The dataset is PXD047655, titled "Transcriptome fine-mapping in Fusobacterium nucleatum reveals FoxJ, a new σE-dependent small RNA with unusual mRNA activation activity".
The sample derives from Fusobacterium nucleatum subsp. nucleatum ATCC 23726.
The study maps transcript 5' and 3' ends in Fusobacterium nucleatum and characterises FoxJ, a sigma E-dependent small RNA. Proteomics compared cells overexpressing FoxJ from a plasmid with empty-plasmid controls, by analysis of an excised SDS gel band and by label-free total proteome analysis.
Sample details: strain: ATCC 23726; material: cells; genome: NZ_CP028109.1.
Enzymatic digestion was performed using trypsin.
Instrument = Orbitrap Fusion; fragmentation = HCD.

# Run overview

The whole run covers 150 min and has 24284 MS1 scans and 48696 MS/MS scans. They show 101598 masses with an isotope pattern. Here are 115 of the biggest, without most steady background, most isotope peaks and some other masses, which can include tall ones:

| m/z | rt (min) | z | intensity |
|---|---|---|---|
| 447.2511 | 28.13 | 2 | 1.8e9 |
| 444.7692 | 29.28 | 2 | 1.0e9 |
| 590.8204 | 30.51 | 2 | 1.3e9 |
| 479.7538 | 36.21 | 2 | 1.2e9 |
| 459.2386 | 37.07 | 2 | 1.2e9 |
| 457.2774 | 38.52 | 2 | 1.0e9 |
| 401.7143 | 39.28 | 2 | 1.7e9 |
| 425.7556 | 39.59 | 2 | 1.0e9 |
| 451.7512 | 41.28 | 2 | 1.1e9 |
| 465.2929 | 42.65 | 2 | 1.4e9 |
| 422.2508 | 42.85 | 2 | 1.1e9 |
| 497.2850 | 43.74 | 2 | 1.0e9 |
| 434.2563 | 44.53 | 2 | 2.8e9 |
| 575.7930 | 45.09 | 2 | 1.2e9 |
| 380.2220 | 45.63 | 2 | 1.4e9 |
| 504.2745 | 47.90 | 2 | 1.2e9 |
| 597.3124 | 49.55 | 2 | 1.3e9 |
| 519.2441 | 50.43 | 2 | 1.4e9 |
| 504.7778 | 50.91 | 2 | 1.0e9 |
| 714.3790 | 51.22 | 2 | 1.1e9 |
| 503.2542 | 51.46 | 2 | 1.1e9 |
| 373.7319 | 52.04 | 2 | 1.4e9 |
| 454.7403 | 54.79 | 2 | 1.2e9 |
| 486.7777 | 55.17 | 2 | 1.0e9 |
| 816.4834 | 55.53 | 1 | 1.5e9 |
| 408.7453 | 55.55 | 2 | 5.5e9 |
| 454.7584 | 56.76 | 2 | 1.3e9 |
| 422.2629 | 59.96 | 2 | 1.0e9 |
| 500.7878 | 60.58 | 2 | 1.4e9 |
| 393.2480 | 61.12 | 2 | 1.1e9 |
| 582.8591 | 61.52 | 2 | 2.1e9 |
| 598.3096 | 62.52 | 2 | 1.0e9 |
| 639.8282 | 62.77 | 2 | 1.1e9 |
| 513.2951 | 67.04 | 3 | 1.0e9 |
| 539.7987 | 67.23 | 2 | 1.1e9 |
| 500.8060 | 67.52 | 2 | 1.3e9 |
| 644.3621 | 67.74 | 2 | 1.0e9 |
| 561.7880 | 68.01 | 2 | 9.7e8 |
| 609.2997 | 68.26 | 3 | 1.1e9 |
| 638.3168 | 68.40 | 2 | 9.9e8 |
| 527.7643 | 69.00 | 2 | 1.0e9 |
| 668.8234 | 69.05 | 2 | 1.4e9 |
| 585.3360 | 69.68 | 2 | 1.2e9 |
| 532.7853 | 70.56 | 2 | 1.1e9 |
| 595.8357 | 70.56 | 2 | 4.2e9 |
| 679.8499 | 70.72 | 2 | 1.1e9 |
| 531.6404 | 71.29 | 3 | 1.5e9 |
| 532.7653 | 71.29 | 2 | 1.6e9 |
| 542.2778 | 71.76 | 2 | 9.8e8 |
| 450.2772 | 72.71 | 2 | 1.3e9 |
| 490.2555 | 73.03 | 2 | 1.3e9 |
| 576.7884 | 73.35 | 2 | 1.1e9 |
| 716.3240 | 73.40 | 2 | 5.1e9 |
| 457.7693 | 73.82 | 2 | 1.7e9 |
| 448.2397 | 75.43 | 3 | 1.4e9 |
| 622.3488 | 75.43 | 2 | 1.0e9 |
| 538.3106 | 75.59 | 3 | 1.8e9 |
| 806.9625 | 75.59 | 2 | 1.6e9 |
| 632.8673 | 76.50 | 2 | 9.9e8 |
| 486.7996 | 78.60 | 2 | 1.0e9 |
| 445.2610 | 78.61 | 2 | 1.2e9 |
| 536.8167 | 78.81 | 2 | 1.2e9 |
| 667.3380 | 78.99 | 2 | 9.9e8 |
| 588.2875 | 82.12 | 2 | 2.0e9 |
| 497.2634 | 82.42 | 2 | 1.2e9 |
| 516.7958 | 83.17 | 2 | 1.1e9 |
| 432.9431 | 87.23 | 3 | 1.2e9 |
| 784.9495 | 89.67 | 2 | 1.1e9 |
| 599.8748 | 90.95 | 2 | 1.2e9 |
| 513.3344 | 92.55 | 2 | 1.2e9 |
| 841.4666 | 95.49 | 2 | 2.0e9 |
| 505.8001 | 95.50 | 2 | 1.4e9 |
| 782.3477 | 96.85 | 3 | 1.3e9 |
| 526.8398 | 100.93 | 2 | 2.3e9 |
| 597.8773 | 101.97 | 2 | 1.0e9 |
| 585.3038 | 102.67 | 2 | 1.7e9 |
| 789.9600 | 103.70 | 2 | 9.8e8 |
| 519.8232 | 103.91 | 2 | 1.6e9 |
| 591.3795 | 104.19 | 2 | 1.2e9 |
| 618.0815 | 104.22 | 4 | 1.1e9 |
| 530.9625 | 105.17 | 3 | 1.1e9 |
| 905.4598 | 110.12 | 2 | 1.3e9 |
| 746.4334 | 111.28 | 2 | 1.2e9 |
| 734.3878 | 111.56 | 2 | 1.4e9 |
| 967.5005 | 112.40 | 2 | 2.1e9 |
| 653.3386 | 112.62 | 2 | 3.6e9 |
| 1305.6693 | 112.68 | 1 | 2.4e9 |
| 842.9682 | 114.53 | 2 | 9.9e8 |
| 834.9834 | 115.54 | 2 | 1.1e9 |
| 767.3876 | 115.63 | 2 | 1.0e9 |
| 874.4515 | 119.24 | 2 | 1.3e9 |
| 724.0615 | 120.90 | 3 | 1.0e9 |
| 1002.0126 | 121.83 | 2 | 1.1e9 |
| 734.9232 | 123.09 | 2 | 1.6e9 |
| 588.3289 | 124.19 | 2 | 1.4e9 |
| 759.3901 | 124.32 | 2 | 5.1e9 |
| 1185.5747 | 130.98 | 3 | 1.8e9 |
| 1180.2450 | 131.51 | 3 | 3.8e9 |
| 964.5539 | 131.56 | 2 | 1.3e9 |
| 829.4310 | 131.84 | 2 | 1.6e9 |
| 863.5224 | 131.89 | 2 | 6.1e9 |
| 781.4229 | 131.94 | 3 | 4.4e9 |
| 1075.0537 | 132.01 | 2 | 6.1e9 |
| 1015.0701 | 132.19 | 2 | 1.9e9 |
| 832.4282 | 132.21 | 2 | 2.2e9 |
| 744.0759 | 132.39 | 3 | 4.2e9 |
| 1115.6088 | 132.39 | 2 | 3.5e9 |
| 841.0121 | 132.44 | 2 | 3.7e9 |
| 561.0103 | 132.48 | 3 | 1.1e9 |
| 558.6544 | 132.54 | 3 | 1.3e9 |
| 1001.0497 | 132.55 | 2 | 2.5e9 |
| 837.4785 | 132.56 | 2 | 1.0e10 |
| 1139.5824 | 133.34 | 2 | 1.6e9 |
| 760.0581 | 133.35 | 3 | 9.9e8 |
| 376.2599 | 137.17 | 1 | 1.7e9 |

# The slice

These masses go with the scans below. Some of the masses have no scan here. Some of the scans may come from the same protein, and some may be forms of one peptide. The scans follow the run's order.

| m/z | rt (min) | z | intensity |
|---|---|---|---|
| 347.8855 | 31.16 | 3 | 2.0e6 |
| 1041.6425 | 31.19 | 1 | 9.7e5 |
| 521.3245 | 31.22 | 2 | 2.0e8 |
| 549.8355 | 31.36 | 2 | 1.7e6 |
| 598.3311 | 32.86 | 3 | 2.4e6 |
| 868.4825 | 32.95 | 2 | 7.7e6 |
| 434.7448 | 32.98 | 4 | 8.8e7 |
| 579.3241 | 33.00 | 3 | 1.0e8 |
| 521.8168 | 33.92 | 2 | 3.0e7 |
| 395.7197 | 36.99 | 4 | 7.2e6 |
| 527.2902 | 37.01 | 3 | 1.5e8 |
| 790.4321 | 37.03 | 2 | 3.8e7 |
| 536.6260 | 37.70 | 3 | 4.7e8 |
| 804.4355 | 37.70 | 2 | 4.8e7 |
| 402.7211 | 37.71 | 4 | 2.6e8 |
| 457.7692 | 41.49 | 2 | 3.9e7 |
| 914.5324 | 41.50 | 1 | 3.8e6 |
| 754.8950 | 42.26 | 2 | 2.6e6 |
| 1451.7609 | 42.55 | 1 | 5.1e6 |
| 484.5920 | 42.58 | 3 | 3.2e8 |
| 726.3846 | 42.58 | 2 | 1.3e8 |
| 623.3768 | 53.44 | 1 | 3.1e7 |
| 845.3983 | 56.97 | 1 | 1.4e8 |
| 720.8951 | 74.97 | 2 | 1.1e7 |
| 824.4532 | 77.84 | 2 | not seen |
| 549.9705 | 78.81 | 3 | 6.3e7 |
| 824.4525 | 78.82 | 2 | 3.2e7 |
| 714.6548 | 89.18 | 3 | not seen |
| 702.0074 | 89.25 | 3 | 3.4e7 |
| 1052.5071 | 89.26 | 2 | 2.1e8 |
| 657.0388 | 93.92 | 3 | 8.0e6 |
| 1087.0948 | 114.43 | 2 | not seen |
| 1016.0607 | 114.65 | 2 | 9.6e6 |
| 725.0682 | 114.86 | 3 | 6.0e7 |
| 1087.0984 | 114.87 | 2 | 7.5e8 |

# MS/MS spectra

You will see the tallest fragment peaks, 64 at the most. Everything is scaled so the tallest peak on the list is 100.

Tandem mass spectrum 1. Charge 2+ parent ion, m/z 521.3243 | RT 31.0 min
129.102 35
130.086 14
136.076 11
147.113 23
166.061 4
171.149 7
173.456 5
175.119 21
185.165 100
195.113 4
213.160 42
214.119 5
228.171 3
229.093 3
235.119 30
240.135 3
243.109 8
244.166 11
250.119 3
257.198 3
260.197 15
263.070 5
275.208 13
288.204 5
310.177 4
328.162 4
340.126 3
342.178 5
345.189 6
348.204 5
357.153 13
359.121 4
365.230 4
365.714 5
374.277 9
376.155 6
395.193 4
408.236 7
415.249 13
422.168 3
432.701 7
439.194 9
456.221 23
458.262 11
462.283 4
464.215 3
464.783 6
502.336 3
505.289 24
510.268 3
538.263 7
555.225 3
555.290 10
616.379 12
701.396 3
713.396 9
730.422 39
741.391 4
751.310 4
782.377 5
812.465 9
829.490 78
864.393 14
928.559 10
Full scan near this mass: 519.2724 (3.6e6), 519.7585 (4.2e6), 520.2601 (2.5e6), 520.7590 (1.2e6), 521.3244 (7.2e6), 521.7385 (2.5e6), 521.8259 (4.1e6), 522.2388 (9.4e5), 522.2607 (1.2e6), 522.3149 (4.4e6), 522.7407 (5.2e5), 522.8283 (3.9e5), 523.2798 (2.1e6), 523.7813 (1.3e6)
Hits:
* LVVNNQVKK (prob. 0.99)
Assignments: 147.113 [y1] | 275.208 [y2] | 374.277 [y3] | 502.336 [y4] | 616.379 [y5] | 730.422 [y6] | 365.714 [y6++] | 829.490 [y7] | 415.249 [y7++] | 928.559 [y8] | 464.783 [y8++] | 213.160 [b2] | 129.102 [y1-H2O] | 130.086 [y1-NH3] | 257.198 [y2-H2O] | 713.396 [y6-NH3] | 812.465 [y7-NH3] | 185.165 [a2] | 214.119 [internal VN] | 228.171 [internal VK] | 229.093 [internal NN] | 243.109 [internal NQ] | 328.162 [internal VNN] | 342.178 [internal NQV] | 357.153 [internal NNQ] | 456.221 [internal VNNQ]

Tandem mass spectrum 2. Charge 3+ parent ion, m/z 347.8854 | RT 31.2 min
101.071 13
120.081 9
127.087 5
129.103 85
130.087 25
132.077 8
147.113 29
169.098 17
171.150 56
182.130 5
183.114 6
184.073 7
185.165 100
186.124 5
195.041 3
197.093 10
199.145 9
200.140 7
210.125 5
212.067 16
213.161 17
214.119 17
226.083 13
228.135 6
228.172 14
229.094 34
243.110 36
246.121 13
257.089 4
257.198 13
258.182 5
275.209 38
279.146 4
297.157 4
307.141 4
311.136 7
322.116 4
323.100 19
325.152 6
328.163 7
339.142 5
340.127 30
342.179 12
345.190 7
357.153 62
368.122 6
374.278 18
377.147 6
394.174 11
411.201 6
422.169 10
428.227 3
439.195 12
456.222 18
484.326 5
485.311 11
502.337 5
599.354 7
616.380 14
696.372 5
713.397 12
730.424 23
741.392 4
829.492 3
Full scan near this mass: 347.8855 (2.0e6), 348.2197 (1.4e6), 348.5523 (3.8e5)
Same neutral mass as scan 1, at another charge and at about the same time. Shared peaks include scan 1's b2, y1, y2, y3, y4, y5, y6 and y7.
Hits:
* LVVNNQVKK (prob. 0.99)
Assignments: 147.113 [y1] | 275.209 [y2] | 374.278 [y3] | 502.337 [y4] | 616.380 [y5] | 730.424 [y6] | 829.492 [y7] | 213.161 [b2] | 129.103 [y1-H2O] | 130.087 [y1-NH3] | 257.198 [y2-H2O] | 258.182 [y2-NH3] | 484.326 [y4-H2O] | 485.311 [y4-NH3] | 599.354 [y5-NH3] | 713.397 [y6-NH3] | 185.165 [a2] | 328.163 [internal VNN] | 342.179 [internal NQV] | 357.153 [internal NNQ] | 456.222 [internal VNNQ] | 101.071 [immonium Q]

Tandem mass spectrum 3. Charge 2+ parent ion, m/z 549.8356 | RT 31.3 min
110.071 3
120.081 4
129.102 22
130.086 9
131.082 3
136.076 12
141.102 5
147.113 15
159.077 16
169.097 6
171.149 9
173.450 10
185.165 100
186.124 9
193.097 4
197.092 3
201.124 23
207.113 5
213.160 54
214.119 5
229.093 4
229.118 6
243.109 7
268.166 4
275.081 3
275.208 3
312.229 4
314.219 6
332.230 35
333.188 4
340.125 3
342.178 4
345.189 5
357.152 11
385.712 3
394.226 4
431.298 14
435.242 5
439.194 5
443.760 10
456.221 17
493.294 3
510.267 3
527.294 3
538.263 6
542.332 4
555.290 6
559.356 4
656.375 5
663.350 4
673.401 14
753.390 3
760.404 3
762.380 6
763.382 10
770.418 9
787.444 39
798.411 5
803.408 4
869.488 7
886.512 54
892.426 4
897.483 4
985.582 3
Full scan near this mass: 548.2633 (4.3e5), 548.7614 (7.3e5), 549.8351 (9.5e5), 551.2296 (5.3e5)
Relative to scan 2, the neutral mass is about 57.02 Da heavier. Shared peaks include scan 2's b2 and y1. Moved by the same mass: scan 2's y2 to 332.230, y3 to 431.298, y4 to 559.356, y5 to 673.401, y6 to 787.444.
Hits:
* LVVNNQVK[Carbamidomethyl]K (prob. 0.75)
Assignments: 147.113 [y1] | 332.230 [y2] | 431.298 [y3] | 559.356 [y4] | 673.401 [y5] | 787.444 [y6] | 394.226 [y6++] | 886.512 [y7] | 443.760 [y7++] | 985.582 [y8] | 493.294 [y8++] | 213.160 [b2] | 312.229 [b3] | 129.102 [y1-H2O] | 130.086 [y1-NH3] | 314.219 [y2-H2O] | 542.332 [y4-NH3] | 656.375 [y5-NH3] | 770.418 [y6-NH3] | 385.712 [y6-NH3++] | 869.488 [y7-NH3] | 435.242 [y7-NH3++] | 185.165 [a2] | 186.124 [internal VN-CO] | 214.119 [internal VN] | 229.093 [internal NN] | 243.109 [internal NQ] | 342.178 [internal NQV] | 357.152 [internal NNQ] | 456.221 [internal VNNQ] | 527.294 [internal NQVK[Carbamidomethyl]]

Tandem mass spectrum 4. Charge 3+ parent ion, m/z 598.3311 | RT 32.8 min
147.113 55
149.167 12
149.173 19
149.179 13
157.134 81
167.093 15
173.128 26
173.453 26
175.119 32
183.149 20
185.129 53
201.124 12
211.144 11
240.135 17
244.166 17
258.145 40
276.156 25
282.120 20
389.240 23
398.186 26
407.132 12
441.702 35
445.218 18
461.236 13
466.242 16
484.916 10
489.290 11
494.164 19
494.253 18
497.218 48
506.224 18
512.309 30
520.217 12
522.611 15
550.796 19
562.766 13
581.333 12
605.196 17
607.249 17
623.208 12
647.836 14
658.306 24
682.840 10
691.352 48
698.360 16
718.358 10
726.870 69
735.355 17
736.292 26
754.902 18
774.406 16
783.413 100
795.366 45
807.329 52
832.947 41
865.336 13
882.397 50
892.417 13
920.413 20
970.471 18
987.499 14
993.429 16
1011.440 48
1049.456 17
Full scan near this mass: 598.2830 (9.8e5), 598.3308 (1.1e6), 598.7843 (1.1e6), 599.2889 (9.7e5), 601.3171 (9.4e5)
Hits:
* KVIASH[Carbamidomethyl]IGTNPETGRR (prob. 0.90)
Assignments: 175.119 [y1] | 489.290 [y4] | 987.499 [y9] | 494.253 [y9++] | 550.796 [y10++] | 647.836 [y11++] | 691.352 [y12++] | 726.870 [y13++] | 484.916 [y13+++] | 783.413 [y14++] | 522.611 [y14+++] | 832.947 [y15++] | 698.360 [y6-NH3] | 970.471 [y9-NH3] | 682.840 [y12-NH3++] | 718.358 [y13-NH3++] | 774.406 [y14-H2O++] | 211.144 [b2-NH3] | 466.242 [internal IASH[Carbamidomethyl]]

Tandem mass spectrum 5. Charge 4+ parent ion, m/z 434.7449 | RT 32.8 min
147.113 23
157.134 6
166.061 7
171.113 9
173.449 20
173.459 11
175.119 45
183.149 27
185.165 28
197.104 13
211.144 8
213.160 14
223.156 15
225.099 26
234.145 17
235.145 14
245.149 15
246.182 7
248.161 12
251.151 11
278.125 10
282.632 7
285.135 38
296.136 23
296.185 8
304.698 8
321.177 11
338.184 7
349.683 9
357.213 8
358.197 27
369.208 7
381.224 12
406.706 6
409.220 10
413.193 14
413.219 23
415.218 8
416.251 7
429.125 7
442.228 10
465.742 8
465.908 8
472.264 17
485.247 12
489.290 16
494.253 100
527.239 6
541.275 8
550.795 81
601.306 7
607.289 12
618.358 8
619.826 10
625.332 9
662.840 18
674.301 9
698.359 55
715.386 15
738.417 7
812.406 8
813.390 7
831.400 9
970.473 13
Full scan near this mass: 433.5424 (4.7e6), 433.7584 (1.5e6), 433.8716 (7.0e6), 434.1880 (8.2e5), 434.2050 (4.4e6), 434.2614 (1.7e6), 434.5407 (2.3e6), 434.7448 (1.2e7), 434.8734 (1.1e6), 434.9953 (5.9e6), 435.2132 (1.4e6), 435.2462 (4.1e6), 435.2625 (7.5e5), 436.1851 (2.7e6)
Compared with scan 4, the neutral mass is about 57.02 Da lighter. The peaks in common include scan 4's y1, y4, y9++ and y10++. Moved by the same mass, divided by the ion's charge: scan 4's y12++ to 662.840, y13++ to 698.359, y13+++ to 465.908.
Hits:
* KVIASHIGTNPETGRR (prob. 0.99)
Assignments: 175.119 [y1] | 489.290 [y4] | 245.149 [y4++] | 715.386 [y6] | 358.197 [y6++] | 415.218 [y7++] | 465.742 [y8++] | 494.253 [y9++] | 550.795 [y10++] | 413.219 [y11+++] | 662.840 [y12++] | 442.228 [y12+++] | 698.359 [y13++] | 465.908 [y13+++] | 472.264 [y4-NH3] | 601.306 [y5-NH3] | 349.683 [y6-NH3++] | 812.406 [y7-NH3] | 406.706 [y7-NH3++] | 970.473 [y9-NH3] | 485.247 [y9-H2O++] | 211.144 [b2-NH3] | 171.113 [internal IG] | 185.165 [internal VI-CO] | 197.104 [internal SH-CO] | 213.160 [internal VI] | 223.156 [internal HI-CO] | 225.099 [internal SH] | 251.151 [internal HI] | 278.125 [internal ASH-H2O] | 296.136 [internal ASH] | 338.184 [internal SHI] | 409.220 [internal IASH] | 541.275 [internal PETGR]

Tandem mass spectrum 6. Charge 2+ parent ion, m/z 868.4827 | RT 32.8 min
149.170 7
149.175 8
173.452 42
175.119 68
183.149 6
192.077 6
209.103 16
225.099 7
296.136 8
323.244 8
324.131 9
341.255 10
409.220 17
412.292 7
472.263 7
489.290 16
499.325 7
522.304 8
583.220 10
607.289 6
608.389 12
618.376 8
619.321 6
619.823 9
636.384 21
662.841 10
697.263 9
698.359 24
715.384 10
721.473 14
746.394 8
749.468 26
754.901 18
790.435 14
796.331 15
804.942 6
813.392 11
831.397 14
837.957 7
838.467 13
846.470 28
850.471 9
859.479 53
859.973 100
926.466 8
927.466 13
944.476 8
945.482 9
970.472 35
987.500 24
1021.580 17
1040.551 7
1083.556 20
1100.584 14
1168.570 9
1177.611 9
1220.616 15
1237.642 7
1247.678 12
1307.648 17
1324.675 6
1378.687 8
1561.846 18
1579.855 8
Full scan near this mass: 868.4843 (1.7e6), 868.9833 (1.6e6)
Same neutral mass as scan 5, at another charge and at about the same time. Recurring here: scan 5's y1, y4, y6, y12++ and y13++.
Hits:
* KVIASHIGTNPETGRR (prob. 0.99)
Assignments: 175.119 [y1] | 489.290 [y4] | 715.384 [y6] | 987.500 [y9] | 1100.584 [y10] | 1237.642 [y11] | 619.321 [y11++] | 1324.675 [y12] | 662.841 [y12++] | 698.359 [y13++] | 754.901 [y14++] | 341.255 [b3] | 412.292 [b4] | 499.325 [b5] | 636.384 [b6] | 749.468 [b7] | 1021.580 [b10] | 1247.678 [b12] | 1561.846 [b15] | 472.263 [y4-NH3] | 970.472 [y9-NH3] | 1083.556 [y10-NH3] | 1220.616 [y11-NH3] | 1307.648 [y12-NH3] | 1378.687 [y13-NH3] | 746.394 [y14-NH3++] | 323.244 [b3-H2O] | 618.376 [b6-H2O] | 608.389 [a6] | 721.473 [a7] | 859.479 [p-H2O++] | 859.973 [p-NH3++] | 225.099 [internal SH] | 296.136 [internal ASH] | 409.220 [internal IASH] | 619.823 [y11++ iso1]

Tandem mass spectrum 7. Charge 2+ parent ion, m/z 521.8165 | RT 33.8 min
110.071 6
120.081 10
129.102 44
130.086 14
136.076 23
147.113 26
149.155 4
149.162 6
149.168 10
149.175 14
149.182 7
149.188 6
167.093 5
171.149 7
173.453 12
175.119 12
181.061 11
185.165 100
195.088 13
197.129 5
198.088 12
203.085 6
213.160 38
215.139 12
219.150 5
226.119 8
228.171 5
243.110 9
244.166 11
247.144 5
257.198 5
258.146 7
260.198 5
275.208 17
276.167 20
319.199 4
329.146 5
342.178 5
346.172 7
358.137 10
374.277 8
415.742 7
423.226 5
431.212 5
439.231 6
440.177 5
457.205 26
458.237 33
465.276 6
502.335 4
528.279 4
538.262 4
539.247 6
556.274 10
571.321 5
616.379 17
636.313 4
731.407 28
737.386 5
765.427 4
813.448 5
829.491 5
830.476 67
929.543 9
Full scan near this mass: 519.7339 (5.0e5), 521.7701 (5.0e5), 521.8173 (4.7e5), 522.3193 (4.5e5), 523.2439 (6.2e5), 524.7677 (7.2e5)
Relative to scan 2, the neutral mass is about 0.98 Da heavier. Shared peaks include that scan's b2, y1, y2, y3, y4 and y5. Moved by the same mass: that scan's y6 to 731.407, y7 to 830.476.
Hits:
* LVVN[Deamidated]NQVKK (prob. 0.90)
* LVVNN[Deamidated]QVKK (prob. 0.05)
Assignments (first sequence): 147.113 [y1] | 275.208 [y2] | 374.277 [y3] | 502.335 [y4] | 616.379 [y5] | 731.407 [y6] | 830.476 [y7] | 415.742 [y7++] | 929.543 [y8] | 465.276 [y8++] | 213.160 [b2] | 129.102 [y1-H2O] | 130.086 [y1-NH3] | 257.198 [y2-H2O] | 813.448 [y7-NH3] | 185.165 [a2] | 228.171 [internal VK] | 243.110 [internal NQ] | 329.146 [internal VN[Deamidated]N] | 342.178 [internal NQV] | 358.137 [internal N[Deamidated]NQ] | 457.205 [internal VN[Deamidated]NQ]

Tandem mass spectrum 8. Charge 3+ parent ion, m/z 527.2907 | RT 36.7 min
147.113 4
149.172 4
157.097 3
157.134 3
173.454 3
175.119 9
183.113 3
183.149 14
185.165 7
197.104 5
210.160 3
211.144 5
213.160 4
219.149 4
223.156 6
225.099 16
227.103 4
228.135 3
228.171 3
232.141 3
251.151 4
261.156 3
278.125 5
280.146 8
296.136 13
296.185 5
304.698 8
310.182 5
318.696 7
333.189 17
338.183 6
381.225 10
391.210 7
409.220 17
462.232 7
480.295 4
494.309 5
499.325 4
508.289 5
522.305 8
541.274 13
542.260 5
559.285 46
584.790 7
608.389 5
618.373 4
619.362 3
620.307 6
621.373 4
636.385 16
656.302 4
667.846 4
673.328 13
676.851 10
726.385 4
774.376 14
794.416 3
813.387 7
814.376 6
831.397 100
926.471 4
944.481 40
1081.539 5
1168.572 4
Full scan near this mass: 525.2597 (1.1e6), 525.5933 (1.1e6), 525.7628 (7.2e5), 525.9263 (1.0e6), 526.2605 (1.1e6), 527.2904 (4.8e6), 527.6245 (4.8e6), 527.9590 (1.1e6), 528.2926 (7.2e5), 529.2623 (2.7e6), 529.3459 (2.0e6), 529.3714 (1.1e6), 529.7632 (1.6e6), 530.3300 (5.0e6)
Against scan 5, the neutral mass is about 156.10 Da lighter. Shared peaks include scan 5's y1. Moved by the same mass, divided by the ion's charge: scan 5's y4 to 333.189 (y3 here), y6 to 559.285 (y5 here), y6++ to 280.146 (y5++ here), y12++ to 584.790 (y11++ here), y13++ to 620.307 (y12++ here).
Hits:
* KVIASHIGTNPETGR (prob. 0.99)
Assignments: 175.119 [y1] | 232.141 [y2] | 333.189 [y3] | 462.232 [y4] | 559.285 [y5] | 280.146 [y5++] | 673.328 [y6] | 774.376 [y7] | 831.397 [y8] | 944.481 [y9] | 1081.539 [y10] | 541.274 [y10++] | 1168.572 [y11] | 584.790 [y11++] | 620.307 [y12++] | 676.851 [y13++] | 726.385 [y14++] | 228.171 [b2] | 499.325 [b5] | 636.385 [b6] | 318.696 [b6++] | 542.260 [y5-NH3] | 656.302 [y6-NH3] | 813.387 [y8-H2O] | 814.376 [y8-NH3] | 926.471 [y9-H2O] | 667.846 [y13-H2O++] | 210.160 [b2-H2O] | 211.144 [b2-NH3] | 618.373 [b6-H2O] | 619.362 [b6-NH3] | 310.182 [b6-NH3++] | 608.389 [a6] | 185.165 [internal VI-CO] | 197.104 [internal SH-CO] | 213.160 [internal VI] | 223.156 [internal HI-CO] | 225.099 [internal SH] | 227.103 [internal PE] | 251.151 [internal HI] | 278.125 [internal ASH-H2O] | 296.136 [internal ASH] | 338.183 [internal SHI] | 409.220 [internal IASH]

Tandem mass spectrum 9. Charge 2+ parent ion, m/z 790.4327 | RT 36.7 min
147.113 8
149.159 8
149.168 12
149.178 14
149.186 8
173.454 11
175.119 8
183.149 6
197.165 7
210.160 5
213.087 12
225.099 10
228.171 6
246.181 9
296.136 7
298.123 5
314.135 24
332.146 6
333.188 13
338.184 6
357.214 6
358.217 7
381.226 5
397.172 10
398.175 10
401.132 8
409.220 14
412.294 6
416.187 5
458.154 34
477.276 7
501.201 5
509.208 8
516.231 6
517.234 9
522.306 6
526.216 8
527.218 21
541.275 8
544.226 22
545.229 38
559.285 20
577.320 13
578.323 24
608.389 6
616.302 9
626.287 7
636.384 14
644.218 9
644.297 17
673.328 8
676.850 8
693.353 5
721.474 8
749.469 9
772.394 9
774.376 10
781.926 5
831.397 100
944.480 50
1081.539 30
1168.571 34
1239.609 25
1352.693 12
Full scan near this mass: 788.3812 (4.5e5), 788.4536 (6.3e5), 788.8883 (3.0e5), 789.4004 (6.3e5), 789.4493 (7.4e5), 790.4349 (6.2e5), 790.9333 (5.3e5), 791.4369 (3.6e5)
Same neutral mass as scan 8, in a different charge state and at about the same time. Shared peaks include scan 8's y6, y7, y8, y9, y10, y10++, y11 and y13++.
Hits:
* KVIASHIGTNPETGR (prob. 0.99)
Assignments: 175.119 [y1] | 333.188 [y3] | 559.285 [y5] | 673.328 [y6] | 774.376 [y7] | 831.397 [y8] | 944.480 [y9] | 1081.539 [y10] | 541.275 [y10++] | 1168.571 [y11] | 1239.609 [y12] | 1352.693 [y13] | 676.850 [y13++] | 228.171 [b2] | 412.294 [b4] | 636.384 [b6] | 749.469 [b7] | 210.160 [b2-H2O] | 608.389 [a6] | 721.474 [a7] | 781.926 [p-NH3++] | 225.099 [internal SH] | 296.136 [internal ASH] | 338.184 [internal SHI] | 409.220 [internal IASH]

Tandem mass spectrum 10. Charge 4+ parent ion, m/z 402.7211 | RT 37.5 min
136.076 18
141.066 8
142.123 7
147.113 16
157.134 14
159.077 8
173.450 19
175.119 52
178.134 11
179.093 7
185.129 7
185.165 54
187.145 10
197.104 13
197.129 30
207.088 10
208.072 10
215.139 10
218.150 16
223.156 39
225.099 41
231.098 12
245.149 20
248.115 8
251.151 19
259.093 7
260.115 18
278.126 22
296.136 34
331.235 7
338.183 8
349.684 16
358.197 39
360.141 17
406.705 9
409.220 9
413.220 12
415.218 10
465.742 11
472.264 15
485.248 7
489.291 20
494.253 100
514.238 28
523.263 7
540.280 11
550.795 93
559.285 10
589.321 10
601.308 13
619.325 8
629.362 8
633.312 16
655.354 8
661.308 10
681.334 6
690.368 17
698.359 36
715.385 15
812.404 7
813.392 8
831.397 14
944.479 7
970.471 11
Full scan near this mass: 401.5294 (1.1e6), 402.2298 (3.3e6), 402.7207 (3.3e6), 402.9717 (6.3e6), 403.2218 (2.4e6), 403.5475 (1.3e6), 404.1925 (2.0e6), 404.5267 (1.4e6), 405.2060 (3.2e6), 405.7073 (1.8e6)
Compared with scan 5, the neutral mass is about 128.10 Da lighter. Recurring here: scan 5's y6, y6++, y7++, y8++, y9++, y10++, y11+++ and y13++.
Hits:
* VIASHIGTNPETGRR (prob. 0.99)
Assignments: 175.119 [y1] | 489.291 [y4] | 245.149 [y4++] | 715.385 [y6] | 358.197 [y6++] | 415.218 [y7++] | 465.742 [y8++] | 494.253 [y9++] | 550.795 [y10++] | 619.325 [y11++] | 413.220 [y11+++] | 698.359 [y13++] | 472.264 [y4-NH3] | 601.308 [y5-NH3] | 349.684 [y6-NH3++] | 812.404 [y7-NH3] | 406.705 [y7-NH3++] | 970.471 [y9-NH3] | 485.248 [y9-H2O++] | 185.165 [a2] | 141.066 [internal AS-H2O] | 157.134 [internal IA-CO] | 159.077 [internal AS] | 185.129 [internal IA] | 197.104 [internal SH-CO] | 207.088 [internal SH-H2O] | 223.156 [internal HI-CO] | 225.099 [internal SH] | 231.098 [internal ET] | 251.151 [internal HI] | 278.126 [internal ASH-H2O] | 296.136 [internal ASH] | 338.183 [internal SHI] | 409.220 [internal IASH]

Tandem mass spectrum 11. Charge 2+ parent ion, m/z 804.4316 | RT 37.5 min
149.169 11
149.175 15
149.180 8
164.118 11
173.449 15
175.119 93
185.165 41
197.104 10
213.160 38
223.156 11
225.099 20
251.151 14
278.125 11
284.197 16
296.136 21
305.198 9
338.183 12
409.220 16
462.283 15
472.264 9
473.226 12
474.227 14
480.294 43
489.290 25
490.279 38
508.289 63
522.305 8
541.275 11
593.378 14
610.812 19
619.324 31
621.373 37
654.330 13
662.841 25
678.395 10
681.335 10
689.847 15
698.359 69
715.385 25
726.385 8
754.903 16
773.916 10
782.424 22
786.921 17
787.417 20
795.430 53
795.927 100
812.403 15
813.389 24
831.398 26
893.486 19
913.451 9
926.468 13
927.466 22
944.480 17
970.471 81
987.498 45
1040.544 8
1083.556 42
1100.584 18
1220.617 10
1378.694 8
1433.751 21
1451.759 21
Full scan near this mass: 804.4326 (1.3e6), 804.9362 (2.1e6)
The same neutral mass as scan 10, in a different charge state and at about the same time. Recurring here: scan 10's y1, y4, y6, y11++ and y13++.
Hits:
* VIASHIGTNPETGRR (prob. 0.99)
Assignments: 175.119 [y1] | 489.290 [y4] | 715.385 [y6] | 987.498 [y9] | 1100.584 [y10] | 619.324 [y11++] | 662.841 [y12++] | 698.359 [y13++] | 754.903 [y14++] | 213.160 [b2] | 284.197 [b3] | 508.289 [b5] | 621.373 [b6] | 678.395 [b7] | 893.486 [b9] | 610.812 [b12++] | 1433.751 [b14] | 472.264 [y4-NH3] | 812.403 [y7-NH3] | 913.451 [y8-NH3] | 970.471 [y9-NH3] | 1083.556 [y10-NH3] | 654.330 [y12-NH3++] | 1378.694 [y13-NH3] | 689.847 [y13-NH3++] | 490.279 [b5-H2O] | 185.165 [a2] | 480.294 [a5] | 593.378 [a6] | 795.430 [p-H2O++] | 795.927 [p-NH3++] | 197.104 [internal SH-CO] | 223.156 [internal HI-CO] | 225.099 [internal SH] | 251.151 [internal HI] | 278.125 [internal ASH-H2O] | 296.136 [internal ASH] | 338.183 [internal SHI] | 409.220 [internal IASH] | 541.275 [internal PETGR]

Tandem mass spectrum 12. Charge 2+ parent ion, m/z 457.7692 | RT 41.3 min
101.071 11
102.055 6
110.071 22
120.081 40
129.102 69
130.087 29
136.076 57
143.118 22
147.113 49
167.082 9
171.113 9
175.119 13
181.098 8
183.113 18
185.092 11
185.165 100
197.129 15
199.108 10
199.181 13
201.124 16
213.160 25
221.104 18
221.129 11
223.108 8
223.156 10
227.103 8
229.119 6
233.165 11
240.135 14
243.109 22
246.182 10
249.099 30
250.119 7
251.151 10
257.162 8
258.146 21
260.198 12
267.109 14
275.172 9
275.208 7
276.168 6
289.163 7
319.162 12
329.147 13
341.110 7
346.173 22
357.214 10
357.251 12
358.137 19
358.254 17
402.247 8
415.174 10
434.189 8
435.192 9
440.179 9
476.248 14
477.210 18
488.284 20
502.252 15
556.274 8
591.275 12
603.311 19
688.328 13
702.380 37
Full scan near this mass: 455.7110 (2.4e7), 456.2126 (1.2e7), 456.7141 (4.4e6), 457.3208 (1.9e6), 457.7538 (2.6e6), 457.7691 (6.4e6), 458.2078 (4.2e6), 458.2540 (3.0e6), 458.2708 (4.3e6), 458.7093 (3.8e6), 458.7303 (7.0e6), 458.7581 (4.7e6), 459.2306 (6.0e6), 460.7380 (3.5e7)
Compared with scan 7, the neutral mass is about 128.09 Da lighter. Shared peaks include scan 7's b2 and y1. Shifted by that mass: that scan's y3 to 246.182 (y2 here), y5 to 488.284 (y4 here), y6 to 603.311 (y5 here), y7 to 702.380 (y6 here).
Hits:
* LVVN[Deamidated]NQVK (prob. 0.95)
Assignments: 147.113 [y1] | 246.182 [y2] | 488.284 [y4] | 603.311 [y5] | 702.380 [y6] | 213.160 [b2] | 129.102 [y1-H2O] | 130.087 [y1-NH3] | 357.214 [y3-NH3] | 185.165 [a2] | 329.147 [internal VN[Deamidated]N] | 358.137 [internal N[Deamidated]NQ] | 101.071 [immonium Q]

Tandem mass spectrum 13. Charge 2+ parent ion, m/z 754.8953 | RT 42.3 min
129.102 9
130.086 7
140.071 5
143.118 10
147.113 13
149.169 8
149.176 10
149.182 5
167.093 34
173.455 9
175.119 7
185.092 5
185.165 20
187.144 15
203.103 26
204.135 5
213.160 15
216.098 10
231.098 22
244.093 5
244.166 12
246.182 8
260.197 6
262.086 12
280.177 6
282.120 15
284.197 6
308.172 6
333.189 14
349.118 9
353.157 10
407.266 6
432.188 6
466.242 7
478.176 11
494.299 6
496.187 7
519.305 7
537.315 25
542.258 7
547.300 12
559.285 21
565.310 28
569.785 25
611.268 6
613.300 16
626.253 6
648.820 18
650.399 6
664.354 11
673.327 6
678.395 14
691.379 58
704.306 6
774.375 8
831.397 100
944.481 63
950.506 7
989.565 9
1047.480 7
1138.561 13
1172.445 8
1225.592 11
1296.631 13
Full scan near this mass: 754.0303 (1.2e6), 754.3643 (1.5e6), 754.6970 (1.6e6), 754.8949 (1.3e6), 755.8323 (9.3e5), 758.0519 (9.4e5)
Relative to scan 8, the neutral mass is about 71.07 Da lighter. The peaks in common include that scan's y1, y3, y5, y6, y7, y8 and y9. Moved by the same mass: scan 8's b6 to 565.310 (b5 here).
Hits:
* VIASH[Carbamidomethyl]IGTNPETGR (prob. 0.90)
Assignments: 175.119 [y1] | 333.189 [y3] | 559.285 [y5] | 673.327 [y6] | 774.375 [y7] | 831.397 [y8] | 944.481 [y9] | 1138.561 [y10] | 569.785 [y10++] | 1225.592 [y11] | 613.300 [y11++] | 1296.631 [y12] | 648.820 [y12++] | 213.160 [b2] | 284.197 [b3] | 565.310 [b5] | 678.395 [b6] | 950.506 [b9] | 542.258 [y5-NH3] | 547.300 [b5-H2O] | 185.165 [a2] | 537.315 [a5] | 650.399 [a6] | 203.103 [internal ET-CO] | 216.098 [internal TN] | 231.098 [internal ET] | 280.177 [internal H[Carbamidomethyl]I-CO] | 282.120 [internal SH[Carbamidomethyl]] | 308.172 [internal H[Carbamidomethyl]I] | 353.157 [internal ASH[Carbamidomethyl]] | 466.242 [internal IASH[Carbamidomethyl]]

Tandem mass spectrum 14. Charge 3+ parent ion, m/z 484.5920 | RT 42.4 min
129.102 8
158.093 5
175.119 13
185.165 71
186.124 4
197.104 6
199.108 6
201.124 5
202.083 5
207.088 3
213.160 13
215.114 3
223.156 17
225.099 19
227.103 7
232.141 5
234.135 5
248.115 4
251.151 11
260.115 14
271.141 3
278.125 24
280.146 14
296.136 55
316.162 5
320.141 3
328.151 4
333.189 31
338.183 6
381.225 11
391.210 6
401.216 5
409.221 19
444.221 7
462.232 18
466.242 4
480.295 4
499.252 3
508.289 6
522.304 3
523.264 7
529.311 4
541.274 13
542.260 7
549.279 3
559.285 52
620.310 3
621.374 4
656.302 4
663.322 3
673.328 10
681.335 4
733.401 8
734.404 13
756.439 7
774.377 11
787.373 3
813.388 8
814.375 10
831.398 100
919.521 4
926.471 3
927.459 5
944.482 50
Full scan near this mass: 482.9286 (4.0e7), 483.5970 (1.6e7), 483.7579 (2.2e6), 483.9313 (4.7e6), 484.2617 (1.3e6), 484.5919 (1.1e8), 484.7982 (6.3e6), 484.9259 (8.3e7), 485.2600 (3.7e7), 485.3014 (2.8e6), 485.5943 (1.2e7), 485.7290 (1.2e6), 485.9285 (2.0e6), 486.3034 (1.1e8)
Relative to scan 13, the neutral mass is about 57.02 Da lighter. The peaks in common include that scan's b2, y1, y3, y5, y6, y7, y8 and y9. Moved by the same mass, divided by the ion's charge: that scan's b5 to 508.289, b6 to 621.374, y10++ to 541.274, y12++ to 620.310.
Hits:
* VIASHIGTNPETGR (prob. 0.99)
Assignments: 175.119 [y1] | 232.141 [y2] | 333.189 [y3] | 462.232 [y4] | 559.285 [y5] | 280.146 [y5++] | 673.328 [y6] | 774.377 [y7] | 831.398 [y8] | 944.482 [y9] | 541.274 [y10++] | 620.310 [y12++] | 213.160 [b2] | 508.289 [b5] | 621.374 [b6] | 158.093 [y1-NH3] | 215.114 [y2-NH3] | 316.162 [y3-NH3] | 444.221 [y4-H2O] | 542.260 [y5-NH3] | 271.141 [y5-H2O++] | 656.302 [y6-NH3] | 813.388 [y8-H2O] | 814.375 [y8-NH3] | 926.471 [y9-H2O] | 927.459 [y9-NH3] | 185.165 [a2] | 480.295 [a5] | 197.104 [internal SH-CO] | 199.108 [internal PE-CO] | 207.088 [internal SH-H2O] | 223.156 [internal HI-CO] | 225.099 [internal SH] | 227.103 [internal PE] | 251.151 [internal HI] | 278.125 [internal ASH-H2O] | 296.136 [internal ASH] | 328.151 [internal PET] | 338.183 [internal SHI] | 409.221 [internal IASH]

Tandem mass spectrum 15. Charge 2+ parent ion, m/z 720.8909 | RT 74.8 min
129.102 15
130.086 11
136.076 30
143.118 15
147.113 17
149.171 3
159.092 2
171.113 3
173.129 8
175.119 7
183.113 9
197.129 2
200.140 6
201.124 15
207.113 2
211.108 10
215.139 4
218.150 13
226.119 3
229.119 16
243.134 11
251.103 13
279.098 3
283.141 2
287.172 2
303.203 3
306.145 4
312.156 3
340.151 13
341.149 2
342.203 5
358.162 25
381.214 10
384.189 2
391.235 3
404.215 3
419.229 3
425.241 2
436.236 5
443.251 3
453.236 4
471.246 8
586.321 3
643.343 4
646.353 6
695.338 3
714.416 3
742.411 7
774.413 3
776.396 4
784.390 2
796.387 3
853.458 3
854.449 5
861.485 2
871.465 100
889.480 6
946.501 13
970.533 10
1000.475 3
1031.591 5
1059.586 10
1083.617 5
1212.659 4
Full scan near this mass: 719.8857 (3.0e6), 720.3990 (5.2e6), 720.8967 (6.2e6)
Hits:
* EVELVPQGTLAER (prob. 0.99)
Assignments: 175.119 [y1] | 646.353 [y6] | 774.413 [y7] | 871.465 [y8] | 436.236 [y8++] | 970.533 [y9] | 1083.617 [y10] | 1212.659 [y11] | 229.119 [b2] | 358.162 [b3] | 471.246 [b4] | 853.458 [y8-H2O] | 211.108 [b2-H2O] | 340.151 [b3-H2O] | 453.236 [b4-H2O] | 201.124 [a2] | 443.251 [a4] | 197.129 [internal VP] | 215.139 [internal TL] | 226.119 [internal PQ] | 243.134 [internal EL] | 283.141 [internal PQG] | 342.203 [internal VEL] | 384.189 [internal PQGT]

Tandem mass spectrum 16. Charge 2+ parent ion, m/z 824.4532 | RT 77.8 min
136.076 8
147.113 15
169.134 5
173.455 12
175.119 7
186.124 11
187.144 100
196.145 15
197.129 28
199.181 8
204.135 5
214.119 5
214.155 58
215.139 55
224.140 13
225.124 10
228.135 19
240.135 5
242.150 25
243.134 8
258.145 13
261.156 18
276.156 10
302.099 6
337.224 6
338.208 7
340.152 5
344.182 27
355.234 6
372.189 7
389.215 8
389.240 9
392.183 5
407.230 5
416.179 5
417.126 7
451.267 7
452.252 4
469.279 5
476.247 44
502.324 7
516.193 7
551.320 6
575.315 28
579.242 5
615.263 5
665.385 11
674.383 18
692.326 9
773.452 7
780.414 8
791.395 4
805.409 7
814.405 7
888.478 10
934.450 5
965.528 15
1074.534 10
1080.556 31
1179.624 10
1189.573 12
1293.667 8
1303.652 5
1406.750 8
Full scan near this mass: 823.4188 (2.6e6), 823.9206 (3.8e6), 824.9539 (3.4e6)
Hits:
* QIINVDGKDYLLEK (prob. 0.99)
Assignments: 147.113 [y1] | 276.156 [y2] | 389.240 [y3] | 502.324 [y4] | 665.385 [y5] | 780.414 [y6] | 965.528 [y8] | 1080.556 [y9] | 1179.624 [y10] | 1293.667 [y11] | 1406.750 [y12] | 242.150 [b2] | 355.234 [b3] | 469.279 [b4] | 258.145 [y2-H2O] | 224.140 [b2-H2O] | 225.124 [b2-NH3] | 337.224 [b3-H2O] | 338.208 [b3-NH3] | 451.267 [b4-H2O] | 452.252 [b4-NH3] | 551.320 [b5-NH3] | 214.155 [a2] | 392.183 [internal DYL] | 416.179 [internal DGKD] | 136.076 [immonium Y]

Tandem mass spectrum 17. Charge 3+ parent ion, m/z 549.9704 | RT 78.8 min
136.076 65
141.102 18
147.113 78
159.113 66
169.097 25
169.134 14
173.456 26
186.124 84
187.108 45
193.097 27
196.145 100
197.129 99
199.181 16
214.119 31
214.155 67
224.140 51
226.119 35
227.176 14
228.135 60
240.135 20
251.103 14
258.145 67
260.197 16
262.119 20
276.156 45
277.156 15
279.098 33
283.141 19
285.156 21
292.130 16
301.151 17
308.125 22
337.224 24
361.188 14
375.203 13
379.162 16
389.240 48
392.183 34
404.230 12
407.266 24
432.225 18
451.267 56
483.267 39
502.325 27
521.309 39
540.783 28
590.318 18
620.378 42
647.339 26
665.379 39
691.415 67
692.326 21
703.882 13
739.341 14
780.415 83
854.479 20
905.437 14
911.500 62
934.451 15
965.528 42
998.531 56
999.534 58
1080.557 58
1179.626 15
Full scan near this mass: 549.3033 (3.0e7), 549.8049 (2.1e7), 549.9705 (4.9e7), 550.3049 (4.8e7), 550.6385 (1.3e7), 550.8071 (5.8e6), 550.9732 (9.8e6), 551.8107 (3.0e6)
Same neutral mass as scan 16, in a different charge state. The peaks in common include scan 16's y1, y2, y3, y4, y6, y8, y9 and y10.
Hits:
* QIINVDGKDYLLEK (prob. 0.99)
Assignments: 147.113 [y1] | 276.156 [y2] | 389.240 [y3] | 502.325 [y4] | 780.415 [y6] | 965.528 [y8] | 483.267 [y8++] | 1080.557 [y9] | 540.783 [y9++] | 1179.626 [y10] | 590.318 [y10++] | 647.339 [y11++] | 703.882 [y12++] | 258.145 [y2-H2O] | 224.140 [b2-H2O] | 337.224 [b3-H2O] | 451.267 [b4-H2O] | 214.155 [a2] | 301.151 [internal DGK] | 392.183 [internal DYL] | 136.076 [immonium Y]

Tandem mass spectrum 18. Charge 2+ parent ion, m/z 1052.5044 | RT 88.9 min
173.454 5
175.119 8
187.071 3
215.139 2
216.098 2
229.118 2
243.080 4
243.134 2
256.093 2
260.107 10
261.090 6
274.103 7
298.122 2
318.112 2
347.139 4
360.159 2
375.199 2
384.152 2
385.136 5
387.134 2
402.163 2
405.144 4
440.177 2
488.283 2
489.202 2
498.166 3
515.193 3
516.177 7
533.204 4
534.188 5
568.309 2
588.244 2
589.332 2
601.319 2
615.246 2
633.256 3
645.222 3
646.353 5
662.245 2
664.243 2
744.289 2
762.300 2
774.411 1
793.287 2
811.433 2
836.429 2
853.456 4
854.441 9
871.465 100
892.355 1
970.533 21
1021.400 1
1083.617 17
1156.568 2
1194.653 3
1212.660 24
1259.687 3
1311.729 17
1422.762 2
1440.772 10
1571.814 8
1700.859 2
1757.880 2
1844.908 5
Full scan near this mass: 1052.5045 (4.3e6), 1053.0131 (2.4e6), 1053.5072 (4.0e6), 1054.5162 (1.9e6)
Relative to scan 15, the neutral mass is about 663.23 Da heavier. Recurring here: scan 15's y1, y6, y7, y8, y9, y10 and y11. Shifted by that mass: scan 15's b2 to 892.355 (b8 here), b3 to 1021.400 (b9 here).
Hits:
* MQSGEMEVELVPQGTLAER (prob. 0.99)
Assignments: 175.119 [y1] | 375.199 [y3] | 488.283 [y4] | 589.332 [y5] | 646.353 [y6] | 774.411 [y7] | 871.465 [y8] | 970.533 [y9] | 1083.617 [y10] | 1212.660 [y11] | 1311.729 [y12] | 1440.772 [y13] | 1571.814 [y14] | 1700.859 [y15] | 1757.880 [y16] | 1844.908 [y17] | 260.107 [b2] | 347.139 [b3] | 533.204 [b5] | 664.243 [b6] | 793.287 [b7] | 892.355 [b8] | 1021.400 [b9] | 853.456 [y8-H2O] | 854.441 [y8-NH3] | 1194.653 [y11-H2O] | 1422.762 [y13-H2O] | 243.080 [b2-NH3] | 387.134 [b4-NH3] | 515.193 [b5-H2O] | 516.177 [b5-NH3] | 187.071 [internal GE] | 215.139 [internal TL] | 216.098 [internal QS] | 229.118 [internal EV] | 243.134 [internal EL] | 256.093 [internal SGE-H2O] | 261.090 [internal EM] | 274.103 [internal SGE] | 318.112 [internal GEM] | 360.159 [internal MEV] | 402.163 [internal QSGE] | 405.144 [internal SGEM] | 489.202 [internal EMEV] | 568.309 [internal PQGTLA]

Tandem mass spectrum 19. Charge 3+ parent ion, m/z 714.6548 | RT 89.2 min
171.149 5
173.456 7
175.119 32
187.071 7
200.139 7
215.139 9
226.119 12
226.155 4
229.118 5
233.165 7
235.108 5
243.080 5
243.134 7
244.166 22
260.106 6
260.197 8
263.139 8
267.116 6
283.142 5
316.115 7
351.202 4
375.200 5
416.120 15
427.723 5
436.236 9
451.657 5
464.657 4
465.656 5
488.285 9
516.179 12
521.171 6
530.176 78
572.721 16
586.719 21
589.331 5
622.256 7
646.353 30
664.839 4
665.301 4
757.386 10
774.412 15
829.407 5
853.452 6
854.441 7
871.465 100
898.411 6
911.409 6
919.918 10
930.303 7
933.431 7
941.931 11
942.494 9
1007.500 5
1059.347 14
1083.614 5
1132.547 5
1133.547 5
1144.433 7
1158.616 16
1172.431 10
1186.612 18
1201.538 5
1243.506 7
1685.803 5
Relative to scan 18, this peptide measures about 37.95 Da heavier. Recurring here: scan 18's y1, y3, y4, y5, y6, y7, y8 and y10. Moved by the same mass: scan 18's b8 to 930.303, b9 to 1059.347.
Hits:
* MQSGEMEVELVPQGTLAER and a calcium ion in place of two protons (+37.947 Da), position not fixed by the fragments (prob. 0.90)
Assignments: 175.119 [y1] | 375.200 [y3] | 488.285 [y4] | 589.331 [y5] | 646.353 [y6] | 774.412 [y7] | 871.465 [y8] | 436.236 [y8++] | 1083.614 [y10] | 898.411 [y16++] | 941.931 [y17++] | 260.106 [b2] | 930.303 [b8] | 1059.347 [b9] | 1172.431 [b10] | 757.386 [y7-NH3] | 853.452 [y8-H2O] | 854.441 [y8-NH3] | 427.723 [y8-NH3++] | 243.080 [b2-NH3] | 1144.433 [a10] | 215.139 [internal TL] | 226.119 [internal PQ] | 229.118 [internal EV] | 243.134 [internal EL] | 283.142 [internal PQG]

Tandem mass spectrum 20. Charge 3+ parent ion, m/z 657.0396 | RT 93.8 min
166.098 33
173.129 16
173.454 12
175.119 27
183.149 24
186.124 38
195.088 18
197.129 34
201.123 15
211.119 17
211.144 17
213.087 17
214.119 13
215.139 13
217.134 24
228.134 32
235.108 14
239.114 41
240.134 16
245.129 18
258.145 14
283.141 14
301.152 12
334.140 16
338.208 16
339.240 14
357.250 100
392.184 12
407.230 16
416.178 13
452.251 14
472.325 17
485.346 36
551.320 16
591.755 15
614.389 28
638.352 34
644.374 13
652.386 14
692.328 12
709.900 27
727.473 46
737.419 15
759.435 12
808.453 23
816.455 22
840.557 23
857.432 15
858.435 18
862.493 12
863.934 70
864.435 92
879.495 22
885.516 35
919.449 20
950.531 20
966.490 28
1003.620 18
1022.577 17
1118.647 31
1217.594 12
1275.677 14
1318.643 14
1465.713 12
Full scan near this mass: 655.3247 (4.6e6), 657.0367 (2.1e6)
Hits:
* [Gln->pyro-Glu]-QIINVDGKDYLLEKPIK (prob. 0.50)
* [Gln->pyro-Glu]-QIINVDGKDYLLEKPLK (prob. 0.50)
Assignments (first sequence): 357.250 [y3] | 485.346 [y4] | 614.389 [y5] | 727.473 [y6] | 840.557 [y7] | 1003.620 [y8] | 1118.647 [y9] | 652.386 [y11++] | 709.900 [y12++] | 759.435 [y13++] | 816.455 [y14++] | 338.208 [b3] | 452.251 [b4] | 551.320 [b5] | 966.490 [b9] | 339.240 [y3-H2O] | 197.129 [a2] | 301.152 [internal DGK] | 392.184 [internal DYL] | 416.178 [internal DGKD]
Likely co-fragmented peptide: STYAFMNQHGALGDLALR, 3+, precursor 655.66. Ions: 175.119 [y1] | 472.325 [y4] | 644.374 [y6] | 885.516 [y9] | 1022.577 [y10]

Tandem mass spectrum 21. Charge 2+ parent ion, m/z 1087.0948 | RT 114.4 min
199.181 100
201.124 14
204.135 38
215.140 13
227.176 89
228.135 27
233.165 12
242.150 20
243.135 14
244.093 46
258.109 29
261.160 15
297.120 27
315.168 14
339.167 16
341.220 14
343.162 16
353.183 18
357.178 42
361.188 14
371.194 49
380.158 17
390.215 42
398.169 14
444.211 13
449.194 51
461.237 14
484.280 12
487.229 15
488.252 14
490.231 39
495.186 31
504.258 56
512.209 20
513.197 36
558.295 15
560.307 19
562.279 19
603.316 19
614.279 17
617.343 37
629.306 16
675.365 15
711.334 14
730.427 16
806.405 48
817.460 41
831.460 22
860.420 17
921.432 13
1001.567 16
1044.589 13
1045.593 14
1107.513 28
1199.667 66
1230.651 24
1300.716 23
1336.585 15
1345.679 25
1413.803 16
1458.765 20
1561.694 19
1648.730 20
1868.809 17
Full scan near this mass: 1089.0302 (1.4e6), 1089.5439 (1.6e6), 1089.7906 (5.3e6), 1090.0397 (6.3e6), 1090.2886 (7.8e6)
Hits:
* AAGYGLGGILTPTGLGTIVQEGK (prob. 0.90)
Assignments: 204.135 [y2] | 461.237 [y4] | 560.307 [y5] | 831.460 [y8] | 1001.567 [y10] | 1199.667 [y12] | 1300.716 [y13] | 1413.803 [y14] | 315.168 [y3-H2O] | 444.211 [y4-NH3] | 629.306 [b8-H2O]

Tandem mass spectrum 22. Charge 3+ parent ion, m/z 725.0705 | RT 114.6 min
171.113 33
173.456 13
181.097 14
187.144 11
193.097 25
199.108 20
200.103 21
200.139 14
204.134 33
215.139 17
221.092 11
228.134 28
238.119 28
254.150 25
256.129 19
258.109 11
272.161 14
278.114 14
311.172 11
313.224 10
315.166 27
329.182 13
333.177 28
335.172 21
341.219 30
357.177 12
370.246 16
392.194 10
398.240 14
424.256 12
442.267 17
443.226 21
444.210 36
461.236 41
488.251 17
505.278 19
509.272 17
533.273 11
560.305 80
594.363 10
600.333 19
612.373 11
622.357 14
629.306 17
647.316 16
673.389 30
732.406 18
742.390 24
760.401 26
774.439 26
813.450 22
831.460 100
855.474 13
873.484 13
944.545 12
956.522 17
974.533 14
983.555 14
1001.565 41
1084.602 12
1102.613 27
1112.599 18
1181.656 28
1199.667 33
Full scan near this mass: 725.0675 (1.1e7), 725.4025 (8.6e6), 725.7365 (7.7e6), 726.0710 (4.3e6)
Same neutral mass as scan 21, at another charge and at about the same time. Recurring here: that scan's y2, y4, y5, y8, y10 and y12.
Hits:
* AAGYGLGGILTPTGLGTIVQEGK (prob. 0.99)
Assignments: 204.134 [y2] | 333.177 [y3] | 461.236 [y4] | 560.305 [y5] | 673.389 [y6] | 774.439 [y7] | 831.460 [y8] | 944.545 [y9] | 1001.565 [y10] | 1102.613 [y11] | 1199.667 [y12] | 600.333 [y12++] | 200.103 [b3] | 533.273 [b6] | 647.316 [b8] | 760.401 [b9] | 873.484 [b10] | 974.533 [b11] | 315.166 [y3-H2O] | 443.226 [y4-H2O] | 444.210 [y4-NH3] | 813.450 [y8-H2O] | 983.555 [y10-H2O] | 1084.602 [y11-H2O] | 1181.656 [y12-H2O] | 629.306 [b8-H2O] | 742.390 [b9-H2O] | 855.474 [b10-H2O] | 956.522 [b11-H2O] | 505.278 [a6] | 732.406 [a9] | 171.113 [internal GL] | 181.097 [internal TP-H2O] | 187.144 [internal LT-CO] | 193.097 [internal GY-CO] | 199.108 [internal TP] | 200.139 [internal VQ-CO] | 215.139 [internal LT] | 221.092 [internal GY] | 228.134 [internal VQ] | 238.119 [internal PTG-H2O] | 254.150 [internal TGL-H2O] | 256.129 [internal PTG] | 258.109 [internal QE] | 272.161 [internal TGL] | 278.114 [internal GYG] | 329.182 [internal TGLG] | 341.219 [internal IVQ] | 357.177 [internal VQE] | 442.267 [internal TIVQ]

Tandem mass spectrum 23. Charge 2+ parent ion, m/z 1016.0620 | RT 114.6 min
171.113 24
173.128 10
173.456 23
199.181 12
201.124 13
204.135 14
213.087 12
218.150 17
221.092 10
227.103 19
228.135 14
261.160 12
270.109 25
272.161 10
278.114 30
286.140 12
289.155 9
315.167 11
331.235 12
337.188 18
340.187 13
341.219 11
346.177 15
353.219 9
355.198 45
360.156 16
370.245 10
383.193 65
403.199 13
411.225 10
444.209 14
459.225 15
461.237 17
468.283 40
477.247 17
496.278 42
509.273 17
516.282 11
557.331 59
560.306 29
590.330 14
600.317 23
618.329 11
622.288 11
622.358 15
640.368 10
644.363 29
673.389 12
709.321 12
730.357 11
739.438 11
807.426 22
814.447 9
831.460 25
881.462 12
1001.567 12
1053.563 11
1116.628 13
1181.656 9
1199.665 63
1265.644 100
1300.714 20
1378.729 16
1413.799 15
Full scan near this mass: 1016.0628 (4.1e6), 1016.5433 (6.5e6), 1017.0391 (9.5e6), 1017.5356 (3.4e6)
Relative to scan 21, the neutral mass is about 142.07 Da lighter. The peaks in common include that scan's y2, y4, y5, y8, y10, y12, y13 and y14.
Hits:
* GYGLGGILTPTGLGTIVQEGK (prob. 0.99)
Assignments: 204.135 [y2] | 461.237 [y4] | 560.306 [y5] | 673.389 [y6] | 831.460 [y8] | 1001.567 [y10] | 1199.665 [y12] | 1300.714 [y13] | 1413.799 [y14] | 221.092 [b2] | 278.114 [b3] | 618.329 [b7] | 315.167 [y3-H2O] | 444.209 [y4-NH3] | 1181.656 [y12-H2O] | 600.317 [b7-H2O] | 814.447 [b9-H2O] | 590.330 [a7] | 228.135 [internal GLG] | 272.161 [internal TGL] | 341.219 [internal IVQ]

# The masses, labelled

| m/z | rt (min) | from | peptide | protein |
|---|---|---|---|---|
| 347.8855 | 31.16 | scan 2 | LVVNNQVKK | ctfA |
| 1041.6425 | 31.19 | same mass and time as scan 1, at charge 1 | LVVNNQVKK | ctfA |
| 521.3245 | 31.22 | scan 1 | LVVNNQVKK | ctfA |
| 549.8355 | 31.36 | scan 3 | LVVNNQVK[Carbamidomethyl]K (uncertain) | ctfA, if the peptide is right |
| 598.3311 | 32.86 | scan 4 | KVIASH[Carbamidomethyl]IGTNPETGRR | ctfA |
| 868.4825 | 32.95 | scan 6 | KVIASHIGTNPETGRR | ctfA |
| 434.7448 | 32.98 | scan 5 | KVIASHIGTNPETGRR | ctfA |
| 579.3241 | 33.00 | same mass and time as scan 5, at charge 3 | KVIASHIGTNPETGRR | ctfA |
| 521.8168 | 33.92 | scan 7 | LVVN[Deamidated]NQVKK (site uncertain) | ctfA |
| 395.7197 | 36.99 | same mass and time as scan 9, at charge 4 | KVIASHIGTNPETGR | ctfA |
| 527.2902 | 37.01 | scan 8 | KVIASHIGTNPETGR | ctfA |
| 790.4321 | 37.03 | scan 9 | KVIASHIGTNPETGR | ctfA |
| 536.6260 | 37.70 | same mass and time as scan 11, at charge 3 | VIASHIGTNPETGRR | ctfA |
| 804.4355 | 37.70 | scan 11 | VIASHIGTNPETGRR | ctfA |
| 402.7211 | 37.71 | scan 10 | VIASHIGTNPETGRR | ctfA |
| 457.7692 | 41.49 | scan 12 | LVVN[Deamidated]NQVK | ctfA |
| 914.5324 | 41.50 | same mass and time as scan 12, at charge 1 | LVVN[Deamidated]NQVK | ctfA |
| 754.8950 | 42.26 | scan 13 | VIASH[Carbamidomethyl]IGTNPETGR | ctfA |
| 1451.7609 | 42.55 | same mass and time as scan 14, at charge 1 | VIASHIGTNPETGR | ctfA |
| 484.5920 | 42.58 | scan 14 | VIASHIGTNPETGR | ctfA |
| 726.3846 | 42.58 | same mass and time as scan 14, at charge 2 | VIASHIGTNPETGR | ctfA |
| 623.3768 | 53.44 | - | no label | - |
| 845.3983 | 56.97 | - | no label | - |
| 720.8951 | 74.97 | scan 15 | EVELVPQGTLAER | ctfA |
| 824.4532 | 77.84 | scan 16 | QIINVDGKDYLLEK | ctfA |
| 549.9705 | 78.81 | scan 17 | QIINVDGKDYLLEK | ctfA |
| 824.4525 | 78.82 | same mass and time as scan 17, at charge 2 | QIINVDGKDYLLEK | ctfA |
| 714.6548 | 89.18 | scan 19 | MQSGEMEVELVPQGTLAER with a calcium ion in place of two protons (+37.947 Da) (unlocalised) | ctfA |
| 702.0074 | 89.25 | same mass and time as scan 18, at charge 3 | MQSGEMEVELVPQGTLAER | ctfA |
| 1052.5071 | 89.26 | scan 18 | MQSGEMEVELVPQGTLAER | ctfA |
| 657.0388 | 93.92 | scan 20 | [Gln->pyro-Glu]-QIINVDGKDYLLEKPIK (I or L uncertain) | ctfA |
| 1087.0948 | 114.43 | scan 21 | AAGYGLGGILTPTGLGTIVQEGK | ctfA |
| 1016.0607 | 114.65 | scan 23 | GYGLGGILTPTGLGTIVQEGK | ctfA |
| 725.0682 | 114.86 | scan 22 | AAGYGLGGILTPTGLGTIVQEGK | ctfA |
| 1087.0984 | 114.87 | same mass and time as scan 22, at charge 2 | AAGYGLGGILTPTGLGTIVQEGK | ctfA |

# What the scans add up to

- Scans 1, 2, 4, 5, 6, 7, 8, 9, 10, 11, 12, 13, 14, 15, 16, 17, 18, 19, 20, 21, 22 and 23: 12 peptides of 3-oxoacid CoA-transferase, A subunit (ctfA, D5RCS0). These scans cover residues 64-106 and 109-148 of its 217 residues. Scan 3 may belong here too.